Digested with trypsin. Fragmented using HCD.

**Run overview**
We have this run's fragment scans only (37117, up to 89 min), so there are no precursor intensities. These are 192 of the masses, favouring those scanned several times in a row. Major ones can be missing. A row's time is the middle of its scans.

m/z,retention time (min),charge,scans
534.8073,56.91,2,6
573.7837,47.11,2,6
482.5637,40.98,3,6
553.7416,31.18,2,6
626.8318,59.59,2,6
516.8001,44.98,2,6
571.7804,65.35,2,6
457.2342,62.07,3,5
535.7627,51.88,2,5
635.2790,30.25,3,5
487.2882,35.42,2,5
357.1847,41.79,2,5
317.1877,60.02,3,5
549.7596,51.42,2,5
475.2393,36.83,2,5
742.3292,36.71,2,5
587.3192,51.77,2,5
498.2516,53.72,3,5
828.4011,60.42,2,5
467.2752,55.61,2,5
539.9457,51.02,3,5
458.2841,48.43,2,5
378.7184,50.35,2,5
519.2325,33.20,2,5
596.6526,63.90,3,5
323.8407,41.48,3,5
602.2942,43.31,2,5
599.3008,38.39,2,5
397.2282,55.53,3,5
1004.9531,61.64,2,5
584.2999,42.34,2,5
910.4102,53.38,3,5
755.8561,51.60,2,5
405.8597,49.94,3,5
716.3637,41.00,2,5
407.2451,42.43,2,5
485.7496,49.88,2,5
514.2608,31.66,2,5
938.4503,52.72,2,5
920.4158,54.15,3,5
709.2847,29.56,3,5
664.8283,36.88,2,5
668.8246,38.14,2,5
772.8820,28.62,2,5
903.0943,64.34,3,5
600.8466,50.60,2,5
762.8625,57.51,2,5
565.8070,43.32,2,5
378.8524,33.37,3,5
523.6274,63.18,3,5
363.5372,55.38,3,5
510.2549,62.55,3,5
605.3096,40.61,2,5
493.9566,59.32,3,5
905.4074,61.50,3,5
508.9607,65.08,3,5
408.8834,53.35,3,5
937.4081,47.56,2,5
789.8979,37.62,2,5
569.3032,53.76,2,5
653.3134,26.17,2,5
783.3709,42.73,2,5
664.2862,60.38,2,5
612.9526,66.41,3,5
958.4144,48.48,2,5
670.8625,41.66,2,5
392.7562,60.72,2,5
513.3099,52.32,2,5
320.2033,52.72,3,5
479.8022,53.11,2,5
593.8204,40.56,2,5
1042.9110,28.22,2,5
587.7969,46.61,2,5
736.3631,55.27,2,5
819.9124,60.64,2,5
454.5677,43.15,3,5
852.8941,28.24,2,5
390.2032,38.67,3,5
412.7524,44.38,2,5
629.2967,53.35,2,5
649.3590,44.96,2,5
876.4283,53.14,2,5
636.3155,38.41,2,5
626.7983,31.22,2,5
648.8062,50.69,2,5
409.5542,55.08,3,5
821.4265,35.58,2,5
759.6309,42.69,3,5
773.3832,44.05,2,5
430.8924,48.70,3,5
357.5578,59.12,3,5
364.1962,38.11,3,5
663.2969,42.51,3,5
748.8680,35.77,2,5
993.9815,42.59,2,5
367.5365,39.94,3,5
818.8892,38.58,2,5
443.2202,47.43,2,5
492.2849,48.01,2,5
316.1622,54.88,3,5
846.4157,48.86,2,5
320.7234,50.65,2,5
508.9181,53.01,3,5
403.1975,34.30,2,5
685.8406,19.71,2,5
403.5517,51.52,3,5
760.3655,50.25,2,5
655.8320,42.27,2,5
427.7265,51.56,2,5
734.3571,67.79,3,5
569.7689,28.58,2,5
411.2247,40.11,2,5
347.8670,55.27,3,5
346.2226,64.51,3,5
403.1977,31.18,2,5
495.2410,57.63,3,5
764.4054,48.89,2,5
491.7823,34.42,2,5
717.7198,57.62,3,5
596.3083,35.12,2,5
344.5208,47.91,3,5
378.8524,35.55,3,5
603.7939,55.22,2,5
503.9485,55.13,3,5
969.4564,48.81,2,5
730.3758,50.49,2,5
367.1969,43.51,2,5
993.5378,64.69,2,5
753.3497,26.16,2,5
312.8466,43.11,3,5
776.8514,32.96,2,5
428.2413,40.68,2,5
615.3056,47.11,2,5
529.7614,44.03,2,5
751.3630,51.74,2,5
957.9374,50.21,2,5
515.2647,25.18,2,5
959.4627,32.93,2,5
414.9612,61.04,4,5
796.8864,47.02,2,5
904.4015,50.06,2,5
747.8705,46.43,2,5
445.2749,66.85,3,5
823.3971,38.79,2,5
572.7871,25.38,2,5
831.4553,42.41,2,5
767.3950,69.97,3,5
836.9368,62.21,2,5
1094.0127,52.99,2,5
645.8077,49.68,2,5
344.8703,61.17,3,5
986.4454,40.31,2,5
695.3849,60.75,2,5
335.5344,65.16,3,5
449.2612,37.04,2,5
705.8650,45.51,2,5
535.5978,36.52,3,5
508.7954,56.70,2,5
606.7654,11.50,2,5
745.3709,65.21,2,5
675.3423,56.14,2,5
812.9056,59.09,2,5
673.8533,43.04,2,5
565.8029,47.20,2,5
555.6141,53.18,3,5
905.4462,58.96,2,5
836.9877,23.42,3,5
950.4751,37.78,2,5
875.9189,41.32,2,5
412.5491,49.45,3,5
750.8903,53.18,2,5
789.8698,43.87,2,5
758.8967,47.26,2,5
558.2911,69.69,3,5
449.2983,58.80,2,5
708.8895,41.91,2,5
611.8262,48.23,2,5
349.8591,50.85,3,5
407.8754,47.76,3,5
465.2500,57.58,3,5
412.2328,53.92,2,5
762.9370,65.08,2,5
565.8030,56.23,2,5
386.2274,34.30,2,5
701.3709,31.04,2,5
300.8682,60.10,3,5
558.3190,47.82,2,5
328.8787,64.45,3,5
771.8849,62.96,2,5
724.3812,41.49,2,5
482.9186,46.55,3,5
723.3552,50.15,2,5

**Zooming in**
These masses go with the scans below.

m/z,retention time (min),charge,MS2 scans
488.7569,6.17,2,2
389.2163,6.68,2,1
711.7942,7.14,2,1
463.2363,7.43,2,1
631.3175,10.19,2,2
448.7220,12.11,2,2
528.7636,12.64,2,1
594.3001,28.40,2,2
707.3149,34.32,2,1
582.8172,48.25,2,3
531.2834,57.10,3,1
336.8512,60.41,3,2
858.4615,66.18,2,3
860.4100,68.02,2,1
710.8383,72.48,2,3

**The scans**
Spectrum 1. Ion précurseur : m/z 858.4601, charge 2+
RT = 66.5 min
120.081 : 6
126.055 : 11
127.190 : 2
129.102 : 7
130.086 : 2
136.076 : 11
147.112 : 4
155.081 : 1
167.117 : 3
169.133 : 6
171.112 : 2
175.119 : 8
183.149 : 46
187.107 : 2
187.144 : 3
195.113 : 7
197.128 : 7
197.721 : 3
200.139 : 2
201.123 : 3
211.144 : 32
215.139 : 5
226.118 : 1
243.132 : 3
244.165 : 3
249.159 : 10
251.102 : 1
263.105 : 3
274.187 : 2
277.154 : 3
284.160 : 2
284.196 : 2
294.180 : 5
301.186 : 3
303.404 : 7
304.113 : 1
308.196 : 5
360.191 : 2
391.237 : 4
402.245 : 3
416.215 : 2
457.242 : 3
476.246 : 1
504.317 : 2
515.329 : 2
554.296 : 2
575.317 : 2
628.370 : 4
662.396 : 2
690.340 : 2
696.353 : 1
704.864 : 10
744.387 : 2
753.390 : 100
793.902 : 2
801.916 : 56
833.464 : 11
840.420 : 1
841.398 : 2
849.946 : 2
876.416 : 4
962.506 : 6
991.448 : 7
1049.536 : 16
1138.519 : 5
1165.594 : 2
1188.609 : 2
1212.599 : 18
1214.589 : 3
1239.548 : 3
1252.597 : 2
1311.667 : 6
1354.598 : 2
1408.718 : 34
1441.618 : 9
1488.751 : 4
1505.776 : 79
Peptide matches:
* LPPPVYSEGNFIQVR (confidence 0.99)
Explained peaks: 120.08 -> immonium F | 136.08 -> immonium Y | 167.12 -> int(PP-CO) | 169.13 -> int(PV-CO) | 175.12 -> y1 | 183.15 -> a2 | 195.11 -> int(PP) | 197.13 -> int(PV) | 211.14 -> b2 | 251.10 -> int(YS) | 274.19 -> y2 | 294.18 -> int(PPV) | 308.20 -> b3 | 360.19 -> int(PVY) | 391.24 -> int(PPPV) | 402.25 -> y3 | 457.24 -> int(PPVY) | 504.32 -> b5 | 515.33 -> y4 | 554.30 -> int(PPPVY) | 662.40 -> y5 | 696.35 -> y12-NH3^2 | 704.86 -> y12^2 | 744.39 -> y13-H2O^2 | 753.39 -> y13^2 | 801.92 -> y14^2 | 833.46 -> y7 | 849.95 -> parent-NH3^2 | 962.51 -> y8 | 1049.54 -> y9 | 1212.60 -> y10 | 1311.67 -> y11 | 1408.72 -> y12 | 1488.75 -> y13-NH3 | 1505.78 -> y13

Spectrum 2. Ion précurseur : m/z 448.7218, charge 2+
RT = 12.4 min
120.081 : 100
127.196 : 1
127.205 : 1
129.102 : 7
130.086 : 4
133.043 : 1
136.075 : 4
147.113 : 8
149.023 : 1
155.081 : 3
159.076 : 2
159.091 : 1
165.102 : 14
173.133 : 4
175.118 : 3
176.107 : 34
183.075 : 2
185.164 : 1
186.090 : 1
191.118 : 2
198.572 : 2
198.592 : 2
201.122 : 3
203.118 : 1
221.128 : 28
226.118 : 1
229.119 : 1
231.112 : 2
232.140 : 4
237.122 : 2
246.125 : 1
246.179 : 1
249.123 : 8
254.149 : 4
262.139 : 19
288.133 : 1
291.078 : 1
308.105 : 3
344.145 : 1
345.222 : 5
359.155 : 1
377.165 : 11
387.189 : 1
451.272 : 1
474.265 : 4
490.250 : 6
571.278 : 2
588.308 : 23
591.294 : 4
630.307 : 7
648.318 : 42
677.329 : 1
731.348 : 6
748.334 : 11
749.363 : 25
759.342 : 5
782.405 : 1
Peptide matches:
* FTGTLDDK (confidence 0.99)
Explained peaks: 120.08 -> immonium F | 129.10 -> y1-H2O | 130.09 -> y1-NH3 | 147.11 -> y1 | 159.08 -> int(TG) | 201.12 -> int(LD-CO) | 221.13 -> a2 | 229.12 -> int(LD) | 231.11 -> b2-H2O | 249.12 -> b2 | 262.14 -> y2 | 288.13 -> b3-H2O | 344.15 -> int(LDD) | 359.16 -> y3-H2O | 377.17 -> y3 | 387.19 -> int(GTLD) | 490.25 -> y4 | 591.29 -> y5 | 630.31 -> y6-H2O | 648.32 -> y6 | 749.36 -> y7

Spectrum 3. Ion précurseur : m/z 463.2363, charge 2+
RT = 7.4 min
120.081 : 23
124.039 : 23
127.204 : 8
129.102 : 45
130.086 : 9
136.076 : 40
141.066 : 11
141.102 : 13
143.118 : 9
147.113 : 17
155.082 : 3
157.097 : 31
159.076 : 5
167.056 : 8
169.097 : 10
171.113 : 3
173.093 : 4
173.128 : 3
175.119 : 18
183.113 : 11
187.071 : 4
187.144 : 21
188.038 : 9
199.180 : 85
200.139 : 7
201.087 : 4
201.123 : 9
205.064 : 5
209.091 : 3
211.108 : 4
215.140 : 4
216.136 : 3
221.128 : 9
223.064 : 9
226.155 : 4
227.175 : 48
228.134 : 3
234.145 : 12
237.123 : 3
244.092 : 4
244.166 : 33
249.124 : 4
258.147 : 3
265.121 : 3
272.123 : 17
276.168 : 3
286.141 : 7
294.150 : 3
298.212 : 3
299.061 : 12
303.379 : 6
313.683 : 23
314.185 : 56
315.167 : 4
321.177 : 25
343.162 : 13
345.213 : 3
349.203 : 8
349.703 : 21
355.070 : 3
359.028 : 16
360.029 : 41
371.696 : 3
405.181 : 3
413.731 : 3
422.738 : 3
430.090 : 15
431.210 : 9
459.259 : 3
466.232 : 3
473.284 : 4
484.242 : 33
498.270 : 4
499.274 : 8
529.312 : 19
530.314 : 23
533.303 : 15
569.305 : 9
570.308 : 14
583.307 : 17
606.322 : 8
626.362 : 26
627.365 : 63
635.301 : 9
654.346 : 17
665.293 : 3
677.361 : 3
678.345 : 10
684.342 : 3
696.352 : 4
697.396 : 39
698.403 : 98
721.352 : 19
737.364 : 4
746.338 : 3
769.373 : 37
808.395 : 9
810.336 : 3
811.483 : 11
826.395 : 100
Peptide matches:
* VGDAVYSSK (confidence 0.99)
Explained peaks: 129.10 -> a2 | 130.09 -> y1-NH3 | 136.08 -> immonium Y | 147.11 -> y1 | 157.10 -> b2 | 216.14 -> y2-H2O | 234.15 -> y2 | 244.09 -> int(GDA) | 272.12 -> b3 | 286.14 -> int(DAV) | 315.17 -> a4 | 321.18 -> y3 | 343.16 -> b4 | 466.23 -> y4-H2O | 484.24 -> y4 | 583.31 -> y5 | 654.35 -> y6 | 769.37 -> y7 | 826.40 -> y8

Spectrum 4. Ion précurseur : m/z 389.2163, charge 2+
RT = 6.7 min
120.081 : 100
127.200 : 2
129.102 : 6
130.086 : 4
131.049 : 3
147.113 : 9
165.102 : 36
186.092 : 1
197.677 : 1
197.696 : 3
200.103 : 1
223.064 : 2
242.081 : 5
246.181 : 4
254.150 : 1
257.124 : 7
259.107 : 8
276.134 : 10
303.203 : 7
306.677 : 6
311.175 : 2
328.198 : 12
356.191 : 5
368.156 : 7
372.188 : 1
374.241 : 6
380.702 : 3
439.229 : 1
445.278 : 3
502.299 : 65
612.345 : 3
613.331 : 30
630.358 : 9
Peptide matches:
* FQGAAGVK (confidence 0.99)
Explained peaks: 120.08 -> immonium F | 129.10 -> y1-H2O | 130.09 -> y1-NH3 | 147.11 -> y1 | 200.10 -> int(GAA) | 246.18 -> y2 | 257.12 -> int(QGA) | 259.11 -> b2-NH3 | 276.13 -> b2 | 303.20 -> y3 | 374.24 -> y4 | 380.70 -> parent-NH3^2 | 445.28 -> y5 | 502.30 -> y6 | 613.33 -> y7-NH3 | 630.36 -> y7

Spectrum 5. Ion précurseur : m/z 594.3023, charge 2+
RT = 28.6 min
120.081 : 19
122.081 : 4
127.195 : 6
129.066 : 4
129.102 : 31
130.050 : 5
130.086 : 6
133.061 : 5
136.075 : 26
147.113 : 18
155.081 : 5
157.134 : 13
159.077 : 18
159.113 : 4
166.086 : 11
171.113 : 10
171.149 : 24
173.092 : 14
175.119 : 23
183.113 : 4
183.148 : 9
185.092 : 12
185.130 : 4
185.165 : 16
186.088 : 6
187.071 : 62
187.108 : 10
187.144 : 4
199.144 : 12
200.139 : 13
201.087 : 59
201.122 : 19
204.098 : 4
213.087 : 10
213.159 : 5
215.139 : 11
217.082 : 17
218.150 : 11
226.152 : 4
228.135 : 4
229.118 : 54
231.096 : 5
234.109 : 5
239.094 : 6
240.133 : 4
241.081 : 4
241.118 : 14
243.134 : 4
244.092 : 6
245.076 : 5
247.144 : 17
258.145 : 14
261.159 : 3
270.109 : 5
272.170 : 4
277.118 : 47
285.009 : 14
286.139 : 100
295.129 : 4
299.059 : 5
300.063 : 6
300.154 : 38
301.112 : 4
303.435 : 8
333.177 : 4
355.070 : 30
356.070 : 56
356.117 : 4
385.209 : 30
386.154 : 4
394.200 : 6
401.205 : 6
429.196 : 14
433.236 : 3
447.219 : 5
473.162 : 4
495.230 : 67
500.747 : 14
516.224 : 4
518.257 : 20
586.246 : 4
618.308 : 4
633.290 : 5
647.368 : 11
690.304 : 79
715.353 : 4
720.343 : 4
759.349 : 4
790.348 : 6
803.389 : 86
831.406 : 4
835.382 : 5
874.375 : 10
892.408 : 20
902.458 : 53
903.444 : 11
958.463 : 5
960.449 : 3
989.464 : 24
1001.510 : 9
Peptide matches:
* DAVVIGDANDAK (confidence 0.99)
Explained peaks: 129.10 -> y1-H2O | 130.09 -> y1-NH3 | 147.11 -> y1 | 159.08 -> a2 | 187.07 -> b2 | 200.14 -> y2-H2O | 201.12 -> y2-NH3 | 218.15 -> y2 | 244.09 -> int(GDA) | 258.15 -> a3 | 286.14 -> b3 | 301.11 -> int(DAN) | 333.18 -> y3 | 385.21 -> b4 | 447.22 -> y4 | 518.26 -> y5 | 690.30 -> y7 | 803.39 -> y8 | 902.46 -> y9

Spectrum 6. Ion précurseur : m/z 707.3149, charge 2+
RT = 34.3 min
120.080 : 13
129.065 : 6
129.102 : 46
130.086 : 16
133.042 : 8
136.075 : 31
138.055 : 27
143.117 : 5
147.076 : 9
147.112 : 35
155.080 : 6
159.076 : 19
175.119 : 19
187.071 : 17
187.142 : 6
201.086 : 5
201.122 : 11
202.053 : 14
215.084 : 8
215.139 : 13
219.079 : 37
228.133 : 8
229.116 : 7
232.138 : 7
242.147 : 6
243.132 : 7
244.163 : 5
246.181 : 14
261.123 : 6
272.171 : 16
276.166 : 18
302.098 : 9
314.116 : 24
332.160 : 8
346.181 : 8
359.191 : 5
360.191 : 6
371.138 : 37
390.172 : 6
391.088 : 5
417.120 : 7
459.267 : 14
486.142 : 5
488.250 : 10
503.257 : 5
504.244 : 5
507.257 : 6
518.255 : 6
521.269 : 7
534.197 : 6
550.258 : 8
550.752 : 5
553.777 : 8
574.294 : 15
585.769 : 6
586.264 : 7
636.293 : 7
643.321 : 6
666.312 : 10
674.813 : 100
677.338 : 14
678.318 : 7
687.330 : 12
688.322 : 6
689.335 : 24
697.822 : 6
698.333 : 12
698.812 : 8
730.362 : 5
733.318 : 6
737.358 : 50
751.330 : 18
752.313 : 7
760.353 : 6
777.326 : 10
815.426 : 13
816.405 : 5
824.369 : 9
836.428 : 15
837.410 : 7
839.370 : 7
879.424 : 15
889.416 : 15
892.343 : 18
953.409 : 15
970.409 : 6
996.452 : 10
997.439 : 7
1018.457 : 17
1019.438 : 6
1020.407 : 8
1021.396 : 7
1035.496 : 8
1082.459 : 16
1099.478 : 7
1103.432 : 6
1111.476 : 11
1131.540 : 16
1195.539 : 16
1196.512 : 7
Peptide matches:
* AM[+15.9949]IEEM[+15.9949]GSFNPR (confidence 0.90)
Explained peaks: 120.08 -> immonium F | 155.08 -> b2-CH4SO | 175.12 -> y1 | 219.08 -> b2 | 272.17 -> y2 | 332.16 -> b3 | 677.34 -> y6 | 824.37 -> y7 | 889.42 -> y8-CH4SO | 953.41 -> y8 | 1018.46 -> y9-CH4SO | 1082.46 -> y9 | 1131.54 -> y10-CH4SO | 1195.54 -> y10

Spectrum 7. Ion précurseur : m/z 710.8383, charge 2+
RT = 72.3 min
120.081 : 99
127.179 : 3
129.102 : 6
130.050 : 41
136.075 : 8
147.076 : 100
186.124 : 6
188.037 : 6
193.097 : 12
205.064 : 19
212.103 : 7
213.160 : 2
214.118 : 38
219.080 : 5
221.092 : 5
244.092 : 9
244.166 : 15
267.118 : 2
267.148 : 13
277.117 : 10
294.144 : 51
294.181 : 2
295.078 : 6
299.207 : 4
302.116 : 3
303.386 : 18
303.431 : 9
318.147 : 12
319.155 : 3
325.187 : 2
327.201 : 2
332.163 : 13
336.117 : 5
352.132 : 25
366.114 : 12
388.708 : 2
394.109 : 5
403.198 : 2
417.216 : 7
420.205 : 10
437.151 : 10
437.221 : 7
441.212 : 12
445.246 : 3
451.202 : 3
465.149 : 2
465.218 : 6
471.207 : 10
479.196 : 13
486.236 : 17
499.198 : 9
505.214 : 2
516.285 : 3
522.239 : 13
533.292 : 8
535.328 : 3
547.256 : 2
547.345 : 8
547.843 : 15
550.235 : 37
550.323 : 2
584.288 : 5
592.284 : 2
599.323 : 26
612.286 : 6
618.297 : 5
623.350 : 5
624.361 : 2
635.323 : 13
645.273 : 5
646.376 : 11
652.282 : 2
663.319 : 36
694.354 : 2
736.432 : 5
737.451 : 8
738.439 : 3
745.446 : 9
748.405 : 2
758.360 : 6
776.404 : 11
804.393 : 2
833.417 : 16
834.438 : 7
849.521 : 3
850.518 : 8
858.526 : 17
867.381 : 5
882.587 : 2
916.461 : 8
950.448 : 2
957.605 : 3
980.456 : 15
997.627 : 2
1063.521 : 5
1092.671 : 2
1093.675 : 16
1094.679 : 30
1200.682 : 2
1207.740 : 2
Peptide matches:
* LAMM[+31.9898]AIIGM[+15.9949]FFQ (confidence 0.50)
* LAM[+31.9898]MAIIGM[+15.9949]FFQ (confidence 0.35)
The doubt is over which residue is modified.
Explained peaks for the leading candidate: 120.08 -> immonium F | 130.05 -> y1-NH3 | 147.08 -> y1 | 205.06 -> int(GM[+15.9949]) | 277.12 -> y2-NH3 | 294.14 -> y2 | 295.08 -> int(MM[+31.9898]) | 318.15 -> int(IGM[+15.9949]) | 352.13 -> int(GM[+15.9949]F) | 366.11 -> int(AMM[+31.9898]) | 437.15 -> int(AMM[+31.9898]A) | 441.21 -> y3 | 451.20 -> a4 | 465.22 -> int(IGM[+15.9949]F) | 479.20 -> b4 | 499.20 -> int(GM[+15.9949]FF) | 522.24 -> a5 | 550.24 -> b5 | 635.32 -> a6 | 645.27 -> y5 | 663.32 -> b6 | 694.35 -> y6-CH4SO | 748.41 -> a7 | 758.36 -> y6 | 776.40 -> b7 | 833.42 -> b8 | 916.46 -> b9-CH4SO | 980.46 -> b9

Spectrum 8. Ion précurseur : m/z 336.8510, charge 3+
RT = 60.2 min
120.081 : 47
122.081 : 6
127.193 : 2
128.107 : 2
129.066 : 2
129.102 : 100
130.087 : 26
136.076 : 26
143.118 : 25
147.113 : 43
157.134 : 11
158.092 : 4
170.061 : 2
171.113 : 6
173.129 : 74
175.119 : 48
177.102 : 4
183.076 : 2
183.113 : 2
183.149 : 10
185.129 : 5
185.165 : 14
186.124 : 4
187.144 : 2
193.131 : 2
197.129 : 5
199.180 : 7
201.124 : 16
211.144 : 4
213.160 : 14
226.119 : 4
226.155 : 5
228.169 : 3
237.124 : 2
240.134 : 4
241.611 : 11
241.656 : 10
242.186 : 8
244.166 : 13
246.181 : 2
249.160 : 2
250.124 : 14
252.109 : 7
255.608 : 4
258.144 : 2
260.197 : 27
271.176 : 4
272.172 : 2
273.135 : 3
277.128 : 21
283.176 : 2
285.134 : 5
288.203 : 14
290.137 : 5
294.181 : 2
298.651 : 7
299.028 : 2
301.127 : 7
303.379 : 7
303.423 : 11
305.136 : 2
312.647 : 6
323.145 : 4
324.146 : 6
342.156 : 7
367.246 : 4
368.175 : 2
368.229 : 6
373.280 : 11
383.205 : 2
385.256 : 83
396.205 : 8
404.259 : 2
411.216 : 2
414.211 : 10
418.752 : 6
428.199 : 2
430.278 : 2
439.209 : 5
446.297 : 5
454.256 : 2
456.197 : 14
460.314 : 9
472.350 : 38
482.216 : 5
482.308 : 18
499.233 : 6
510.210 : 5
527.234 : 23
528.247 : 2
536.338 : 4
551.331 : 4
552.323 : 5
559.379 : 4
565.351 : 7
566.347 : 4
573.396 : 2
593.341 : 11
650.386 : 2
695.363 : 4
Peptide matches:
* GFHNAPPLR (confidence 0.99)
Explained peaks: 120.08 -> immonium F | 158.09 -> y1-NH3 | 175.12 -> y1 | 177.10 -> a2 | 193.13 -> y3^2 | 241.66 -> y4^2 | 255.61 -> b5-NH3^2 | 271.18 -> y2-NH3 | 288.20 -> y2 | 312.65 -> b6^2 | 323.15 -> int(HNA) | 324.15 -> b3-H2O | 342.16 -> b3 | 367.25 -> y3-H2O | 368.23 -> y3-NH3 | 385.26 -> y3 | 456.20 -> b4 | 482.31 -> y4 | 510.21 -> b5-NH3 | 527.23 -> b5

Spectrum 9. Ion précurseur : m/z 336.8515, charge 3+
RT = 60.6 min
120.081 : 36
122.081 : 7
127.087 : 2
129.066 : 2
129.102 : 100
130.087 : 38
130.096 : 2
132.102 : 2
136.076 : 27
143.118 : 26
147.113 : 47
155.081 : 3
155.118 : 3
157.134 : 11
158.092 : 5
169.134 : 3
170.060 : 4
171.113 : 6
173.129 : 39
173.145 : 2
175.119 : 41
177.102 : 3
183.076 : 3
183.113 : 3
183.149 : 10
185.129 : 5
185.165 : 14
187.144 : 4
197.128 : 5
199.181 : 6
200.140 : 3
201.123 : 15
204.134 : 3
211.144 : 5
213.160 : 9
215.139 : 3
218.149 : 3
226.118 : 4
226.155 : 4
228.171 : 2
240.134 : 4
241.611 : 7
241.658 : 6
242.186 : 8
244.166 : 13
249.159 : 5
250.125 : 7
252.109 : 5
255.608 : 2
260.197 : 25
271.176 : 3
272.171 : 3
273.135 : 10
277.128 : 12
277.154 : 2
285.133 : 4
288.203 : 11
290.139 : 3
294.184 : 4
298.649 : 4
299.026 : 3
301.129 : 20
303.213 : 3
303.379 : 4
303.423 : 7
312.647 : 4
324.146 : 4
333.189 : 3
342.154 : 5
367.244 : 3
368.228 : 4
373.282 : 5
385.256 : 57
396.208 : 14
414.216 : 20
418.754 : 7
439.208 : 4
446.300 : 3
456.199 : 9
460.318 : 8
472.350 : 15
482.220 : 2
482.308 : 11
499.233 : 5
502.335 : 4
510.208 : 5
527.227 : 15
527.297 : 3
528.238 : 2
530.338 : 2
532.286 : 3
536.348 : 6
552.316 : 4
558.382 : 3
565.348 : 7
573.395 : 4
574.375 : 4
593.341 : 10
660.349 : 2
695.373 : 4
Same precursor as scan 8 and at about the same time. The peaks in common include that scan's b3, b4, b6^2, y1, y2, y3, y4 and y4^2.
Peptide matches:
* GFHNAPPLR (confidence 0.99)
Explained peaks: 120.08 -> immonium F | 158.09 -> y1-NH3 | 175.12 -> y1 | 177.10 -> a2 | 241.66 -> y4^2 | 255.61 -> b5-NH3^2 | 271.18 -> y2-NH3 | 288.20 -> y2 | 312.65 -> b6^2 | 324.15 -> b3-H2O | 342.15 -> b3 | 367.24 -> y3-H2O | 368.23 -> y3-NH3 | 385.26 -> y3 | 456.20 -> b4 | 482.31 -> y4 | 510.21 -> b5-NH3

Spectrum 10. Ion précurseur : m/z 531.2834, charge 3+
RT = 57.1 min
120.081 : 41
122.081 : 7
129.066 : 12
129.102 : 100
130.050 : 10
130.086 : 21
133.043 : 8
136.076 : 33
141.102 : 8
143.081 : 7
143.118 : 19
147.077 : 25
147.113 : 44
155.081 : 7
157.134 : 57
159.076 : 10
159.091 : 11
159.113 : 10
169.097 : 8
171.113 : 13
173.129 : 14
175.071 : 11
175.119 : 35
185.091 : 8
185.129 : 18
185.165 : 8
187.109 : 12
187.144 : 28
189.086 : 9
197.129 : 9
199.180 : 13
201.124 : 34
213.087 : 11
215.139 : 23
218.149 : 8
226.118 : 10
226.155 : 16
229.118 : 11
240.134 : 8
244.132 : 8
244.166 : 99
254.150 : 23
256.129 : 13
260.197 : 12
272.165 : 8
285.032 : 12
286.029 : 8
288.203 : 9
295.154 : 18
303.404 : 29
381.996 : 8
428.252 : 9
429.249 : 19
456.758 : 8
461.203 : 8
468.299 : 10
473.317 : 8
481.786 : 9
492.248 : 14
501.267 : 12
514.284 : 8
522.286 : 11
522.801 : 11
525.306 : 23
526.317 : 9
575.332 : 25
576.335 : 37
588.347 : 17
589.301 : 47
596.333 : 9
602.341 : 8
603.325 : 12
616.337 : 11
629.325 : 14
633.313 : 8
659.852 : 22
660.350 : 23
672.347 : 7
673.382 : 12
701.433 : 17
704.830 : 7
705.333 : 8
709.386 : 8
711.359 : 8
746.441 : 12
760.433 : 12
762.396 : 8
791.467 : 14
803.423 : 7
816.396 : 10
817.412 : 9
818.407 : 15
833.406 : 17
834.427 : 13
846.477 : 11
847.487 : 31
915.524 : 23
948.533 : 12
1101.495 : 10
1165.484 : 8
Peptide matches:
* SSVSSTQDVIDAVKR (confidence 0.90)
Explained peaks: 147.08 -> a2 | 175.07 -> b2 | 175.12 -> y1 | 256.13 -> b3-H2O | 473.32 -> y4 | 588.35 -> y5 | 616.34 -> y11^2 | 659.85 -> y12^2 | 660.35 -> y12^2 M+1 | 701.43 -> y6 | 709.39 -> y13^2 | 915.52 -> y8 | 1101.50 -> b11-H2O

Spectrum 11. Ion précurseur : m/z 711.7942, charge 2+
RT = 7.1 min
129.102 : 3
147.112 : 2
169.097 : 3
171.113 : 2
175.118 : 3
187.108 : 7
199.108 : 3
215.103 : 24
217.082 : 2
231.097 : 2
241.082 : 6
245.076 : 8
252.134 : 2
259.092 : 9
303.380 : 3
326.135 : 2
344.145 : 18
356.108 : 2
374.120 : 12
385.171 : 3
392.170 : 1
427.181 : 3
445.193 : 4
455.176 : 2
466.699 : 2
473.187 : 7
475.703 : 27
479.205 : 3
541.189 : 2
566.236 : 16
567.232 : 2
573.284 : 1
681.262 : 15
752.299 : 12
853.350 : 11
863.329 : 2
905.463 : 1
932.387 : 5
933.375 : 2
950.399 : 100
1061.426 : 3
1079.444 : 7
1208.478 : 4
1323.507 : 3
Peptide matches:
* VDEEPTADSSC[+57.0215]GR (confidence 0.99)
Explained peaks: 171.11 -> int(PT-CO) | 175.12 -> y1 | 187.11 -> a2 | 199.11 -> int(PT) | 215.10 -> b2 | 217.08 -> int(DE-CO) | 231.10 -> int(EE-CO) | 241.08 -> int(EE-H2O) | 245.08 -> int(DE) | 259.09 -> int(EE) | 326.14 -> b3-H2O | 344.15 -> b3 | 356.11 -> int(DEE-H2O) | 374.12 -> int(DEE) | 385.17 -> int(PTAD) | 392.17 -> y3 | 427.18 -> y8^2 | 445.19 -> a4 | 455.18 -> b4-H2O | 466.70 -> y9-H2O^2 | 473.19 -> b4 | 475.70 -> y9^2 | 479.21 -> y4 | 566.24 -> y5 | 681.26 -> y6 | 752.30 -> y7 | 853.35 -> y8 | 932.39 -> y9-H2O | 933.38 -> y9-NH3 | 950.40 -> y9 | 1061.43 -> y10-H2O | 1079.44 -> y10 | 1208.48 -> y11 | 1323.51 -> y12

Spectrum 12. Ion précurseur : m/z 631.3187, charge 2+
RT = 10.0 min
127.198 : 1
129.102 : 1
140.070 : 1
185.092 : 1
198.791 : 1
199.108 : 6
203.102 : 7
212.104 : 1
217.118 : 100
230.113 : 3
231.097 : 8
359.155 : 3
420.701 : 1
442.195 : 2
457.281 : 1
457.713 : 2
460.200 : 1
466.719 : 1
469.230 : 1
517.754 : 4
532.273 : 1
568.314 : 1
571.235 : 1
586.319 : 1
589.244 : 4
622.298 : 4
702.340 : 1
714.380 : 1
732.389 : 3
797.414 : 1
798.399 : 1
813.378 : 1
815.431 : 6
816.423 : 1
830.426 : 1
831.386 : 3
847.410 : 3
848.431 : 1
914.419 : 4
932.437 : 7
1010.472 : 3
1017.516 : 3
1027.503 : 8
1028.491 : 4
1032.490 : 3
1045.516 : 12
Peptide matches:
* TETQEKNTLPT (confidence 0.98)
Explained peaks: 199.11 -> y2-H2O | 203.10 -> a2 | 212.10 -> int(TQ-H2O) | 217.12 -> y2 | 230.11 -> int(TQ) | 231.10 -> b2 | 359.16 -> int(ETQ) | 442.20 -> b4-H2O | 457.71 -> b8-H2O^2 | 460.20 -> b4 | 466.72 -> b8^2 | 571.24 -> b5-H2O | 589.24 -> b5 | 813.38 -> b7-H2O | 831.39 -> b7 | 914.42 -> b8-H2O | 932.44 -> b8 | 1017.52 -> a9 | 1027.50 -> b9-H2O | 1028.49 -> b9-NH3 | 1045.52 -> b9

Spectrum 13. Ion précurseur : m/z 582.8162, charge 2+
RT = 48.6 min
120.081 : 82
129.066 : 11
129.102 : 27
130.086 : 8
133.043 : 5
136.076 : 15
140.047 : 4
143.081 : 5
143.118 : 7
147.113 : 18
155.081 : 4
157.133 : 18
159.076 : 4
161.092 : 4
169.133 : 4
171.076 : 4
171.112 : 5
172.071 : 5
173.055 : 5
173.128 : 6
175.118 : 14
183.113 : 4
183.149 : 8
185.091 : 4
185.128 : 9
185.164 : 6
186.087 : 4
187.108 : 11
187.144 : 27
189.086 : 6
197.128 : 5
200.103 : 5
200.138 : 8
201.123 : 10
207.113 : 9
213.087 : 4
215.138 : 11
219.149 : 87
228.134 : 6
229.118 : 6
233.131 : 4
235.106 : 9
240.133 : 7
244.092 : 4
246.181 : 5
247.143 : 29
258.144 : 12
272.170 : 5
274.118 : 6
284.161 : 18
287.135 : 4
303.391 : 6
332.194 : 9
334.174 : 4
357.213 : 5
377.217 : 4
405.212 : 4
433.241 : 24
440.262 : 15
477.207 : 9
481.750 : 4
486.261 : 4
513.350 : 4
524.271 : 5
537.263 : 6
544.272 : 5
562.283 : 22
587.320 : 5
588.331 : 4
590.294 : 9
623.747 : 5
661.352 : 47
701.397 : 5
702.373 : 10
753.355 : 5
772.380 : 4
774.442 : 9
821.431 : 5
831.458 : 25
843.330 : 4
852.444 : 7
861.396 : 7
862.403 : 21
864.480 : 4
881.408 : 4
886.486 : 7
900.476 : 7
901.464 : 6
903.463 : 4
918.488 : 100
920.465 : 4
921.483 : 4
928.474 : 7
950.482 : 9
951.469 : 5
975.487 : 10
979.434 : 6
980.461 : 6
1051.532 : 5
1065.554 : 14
Peptide matches:
* VFSGIVETGQK (confidence 0.65)
* VFSGLVETGQK (confidence 0.30)
I/L variants: identical fragment masses.
Explained peaks for the leading candidate: 120.08 -> immonium F | 129.10 -> y1-H2O | 130.09 -> y1-NH3 | 143.12 -> int(GI-CO) | 147.11 -> y1 | 159.08 -> int(TG) | 171.11 -> int(GI) | 186.09 -> int(GQ) | 201.12 -> int(VE-CO) | 207.11 -> int(FS-CO) | 219.15 -> a2 | 229.12 -> int(VE) | 235.11 -> int(FS) | 247.14 -> b2 | 258.14 -> y2-NH3 | 287.14 -> int(TGQ) | 332.19 -> y3 | 334.17 -> b3 | 357.21 -> int(SGIV) | 405.21 -> int(FSGI) | 433.24 -> y4 | 524.27 -> y10-H2O^2 | 544.27 -> y5-H2O | 562.28 -> y5 | 661.35 -> y6 | 774.44 -> y7 | 831.46 -> y8 | 900.48 -> y9-H2O | 901.46 -> y9-NH3 | 918.49 -> y9 | 1065.55 -> y10

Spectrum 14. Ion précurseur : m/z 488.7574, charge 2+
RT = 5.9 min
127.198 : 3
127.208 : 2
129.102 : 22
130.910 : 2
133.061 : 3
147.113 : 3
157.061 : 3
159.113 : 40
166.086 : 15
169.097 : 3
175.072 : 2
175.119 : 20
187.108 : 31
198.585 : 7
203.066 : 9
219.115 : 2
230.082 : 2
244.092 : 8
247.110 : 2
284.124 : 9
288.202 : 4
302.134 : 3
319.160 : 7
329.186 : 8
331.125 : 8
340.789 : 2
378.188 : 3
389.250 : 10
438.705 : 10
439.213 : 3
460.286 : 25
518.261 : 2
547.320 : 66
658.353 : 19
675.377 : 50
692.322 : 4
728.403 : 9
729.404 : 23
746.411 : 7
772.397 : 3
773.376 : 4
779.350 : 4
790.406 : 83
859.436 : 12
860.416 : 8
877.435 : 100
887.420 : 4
Peptide matches:
* VSDQSATIR (confidence 0.99)
Explained peaks: 159.11 -> a2 | 169.10 -> b2-H2O | 175.07 -> int(SD-CO) | 175.12 -> y1 | 187.11 -> b2 | 203.07 -> int(SD) | 244.09 -> int(DQ) | 284.12 -> b3-H2O | 288.20 -> y2 | 302.13 -> b3 | 329.19 -> y6-H2O^2 | 331.13 -> int(SDQ) | 389.25 -> y3 | 460.29 -> y4 | 547.32 -> y5 | 658.35 -> y6-NH3 | 675.38 -> y6 | 772.40 -> y7-H2O | 773.38 -> y7-NH3 | 790.41 -> y7 | 860.42 -> y8-NH3 | 877.44 -> y8

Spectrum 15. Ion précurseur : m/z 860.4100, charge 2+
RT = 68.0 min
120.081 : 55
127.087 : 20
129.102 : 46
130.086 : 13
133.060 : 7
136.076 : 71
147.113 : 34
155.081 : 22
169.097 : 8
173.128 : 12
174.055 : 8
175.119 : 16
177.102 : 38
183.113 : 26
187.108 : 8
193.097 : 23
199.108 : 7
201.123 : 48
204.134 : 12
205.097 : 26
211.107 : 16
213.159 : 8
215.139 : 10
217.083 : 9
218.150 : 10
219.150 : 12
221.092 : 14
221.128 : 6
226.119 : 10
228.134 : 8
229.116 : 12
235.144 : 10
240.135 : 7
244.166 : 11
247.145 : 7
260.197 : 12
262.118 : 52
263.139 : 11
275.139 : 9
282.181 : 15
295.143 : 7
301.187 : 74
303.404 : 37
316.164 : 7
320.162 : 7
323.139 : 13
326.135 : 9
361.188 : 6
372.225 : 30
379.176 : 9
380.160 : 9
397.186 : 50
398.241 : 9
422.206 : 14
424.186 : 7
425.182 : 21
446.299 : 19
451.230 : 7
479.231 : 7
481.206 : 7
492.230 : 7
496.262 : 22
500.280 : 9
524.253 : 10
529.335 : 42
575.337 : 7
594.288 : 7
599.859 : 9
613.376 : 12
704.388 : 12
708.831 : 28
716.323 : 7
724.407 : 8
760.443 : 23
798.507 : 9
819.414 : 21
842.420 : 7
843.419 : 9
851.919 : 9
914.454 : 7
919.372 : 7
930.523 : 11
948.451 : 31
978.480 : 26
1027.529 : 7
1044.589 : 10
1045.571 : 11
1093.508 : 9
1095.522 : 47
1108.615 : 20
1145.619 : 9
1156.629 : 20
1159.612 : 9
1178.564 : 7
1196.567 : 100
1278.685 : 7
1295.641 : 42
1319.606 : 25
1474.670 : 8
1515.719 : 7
Peptide matches:
* GFGYVTFEDEESVLK (confidence 0.99)
Explained peaks: 120.08 -> immonium F | 129.10 -> y1-H2O | 130.09 -> y1-NH3 | 136.08 -> immonium Y | 147.11 -> y1 | 177.10 -> a2 | 205.10 -> b2 | 260.20 -> y2 | 262.12 -> b3 | 320.16 -> int(GYV) | 397.19 -> a4 | 425.18 -> b4 | 446.30 -> y4 | 524.25 -> b5 | 575.34 -> y5 | 704.39 -> y6 | 819.41 -> y7 | 948.45 -> y8 | 1095.52 -> y9 | 1178.56 -> y10-H2O | 1196.57 -> y10 | 1295.64 -> y11 | 1515.72 -> y13

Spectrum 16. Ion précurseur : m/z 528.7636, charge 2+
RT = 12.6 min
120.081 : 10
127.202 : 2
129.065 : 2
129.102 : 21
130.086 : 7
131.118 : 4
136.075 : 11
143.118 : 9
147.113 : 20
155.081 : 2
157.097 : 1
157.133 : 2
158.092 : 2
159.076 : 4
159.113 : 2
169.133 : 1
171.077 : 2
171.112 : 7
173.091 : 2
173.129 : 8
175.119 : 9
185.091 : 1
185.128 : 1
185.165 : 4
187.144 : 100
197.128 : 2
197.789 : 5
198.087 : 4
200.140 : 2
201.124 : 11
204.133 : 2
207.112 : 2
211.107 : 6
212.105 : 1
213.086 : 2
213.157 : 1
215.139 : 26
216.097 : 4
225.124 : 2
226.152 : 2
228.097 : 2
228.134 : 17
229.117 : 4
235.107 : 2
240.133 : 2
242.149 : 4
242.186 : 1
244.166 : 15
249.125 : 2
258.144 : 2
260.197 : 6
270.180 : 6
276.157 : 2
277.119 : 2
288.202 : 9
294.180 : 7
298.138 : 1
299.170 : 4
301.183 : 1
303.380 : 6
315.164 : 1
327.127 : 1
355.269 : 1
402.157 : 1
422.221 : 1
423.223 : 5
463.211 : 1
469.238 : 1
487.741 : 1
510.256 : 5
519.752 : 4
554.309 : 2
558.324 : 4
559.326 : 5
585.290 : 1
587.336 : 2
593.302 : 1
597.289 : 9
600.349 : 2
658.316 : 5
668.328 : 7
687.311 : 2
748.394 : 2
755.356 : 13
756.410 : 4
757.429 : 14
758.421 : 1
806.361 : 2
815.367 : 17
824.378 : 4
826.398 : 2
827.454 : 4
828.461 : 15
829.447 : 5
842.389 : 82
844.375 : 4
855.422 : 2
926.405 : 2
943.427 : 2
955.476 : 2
Peptide matches:
* TLSSASSFEK (confidence 0.99)
Explained peaks: 120.08 -> immonium F | 129.10 -> y1-H2O | 130.09 -> y1-NH3 | 147.11 -> y1 | 159.08 -> int(SA) | 173.13 -> int(LS-CO) | 187.14 -> a2 | 197.13 -> b2-H2O | 201.12 -> int(LS) | 207.11 -> int(SF-CO) | 215.14 -> b2 | 235.11 -> int(SF) | 249.13 -> int(FE-CO) | 258.14 -> y2-H2O | 276.16 -> y2 | 277.12 -> int(FE) | 423.22 -> y3 | 469.24 -> y9-H2O^2 | 510.26 -> y4 | 519.75 -> parent-H2O^2 | 597.29 -> y5 | 668.33 -> y6 | 755.36 -> y7 | 824.38 -> y8-H2O | 842.39 -> y8 | 955.48 -> y9

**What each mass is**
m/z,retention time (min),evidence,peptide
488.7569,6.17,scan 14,VSDQSATIR
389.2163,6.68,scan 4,FQGAAGVK
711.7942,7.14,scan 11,VDEEPTADSSC[+57.0215]GR
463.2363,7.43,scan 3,VGDAVYSSK
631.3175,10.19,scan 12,TETQEKNTLPT
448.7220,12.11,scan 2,FTGTLDDK
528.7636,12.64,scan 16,TLSSASSFEK
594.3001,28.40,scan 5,DAVVIGDANDAK
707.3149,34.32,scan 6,AM[+15.9949]IEEM[+15.9949]GSFNPR
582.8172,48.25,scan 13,VFSGIVETGQK (I or L uncertain)
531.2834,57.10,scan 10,SSVSSTQDVIDAVKR
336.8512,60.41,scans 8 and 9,GFHNAPPLR
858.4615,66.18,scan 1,LPPPVYSEGNFIQVR
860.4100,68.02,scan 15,GFGYVTFEDEESVLK
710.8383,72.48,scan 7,LAMM[+31.9898]AIIGM[+15.9949]FFQ (site uncertain)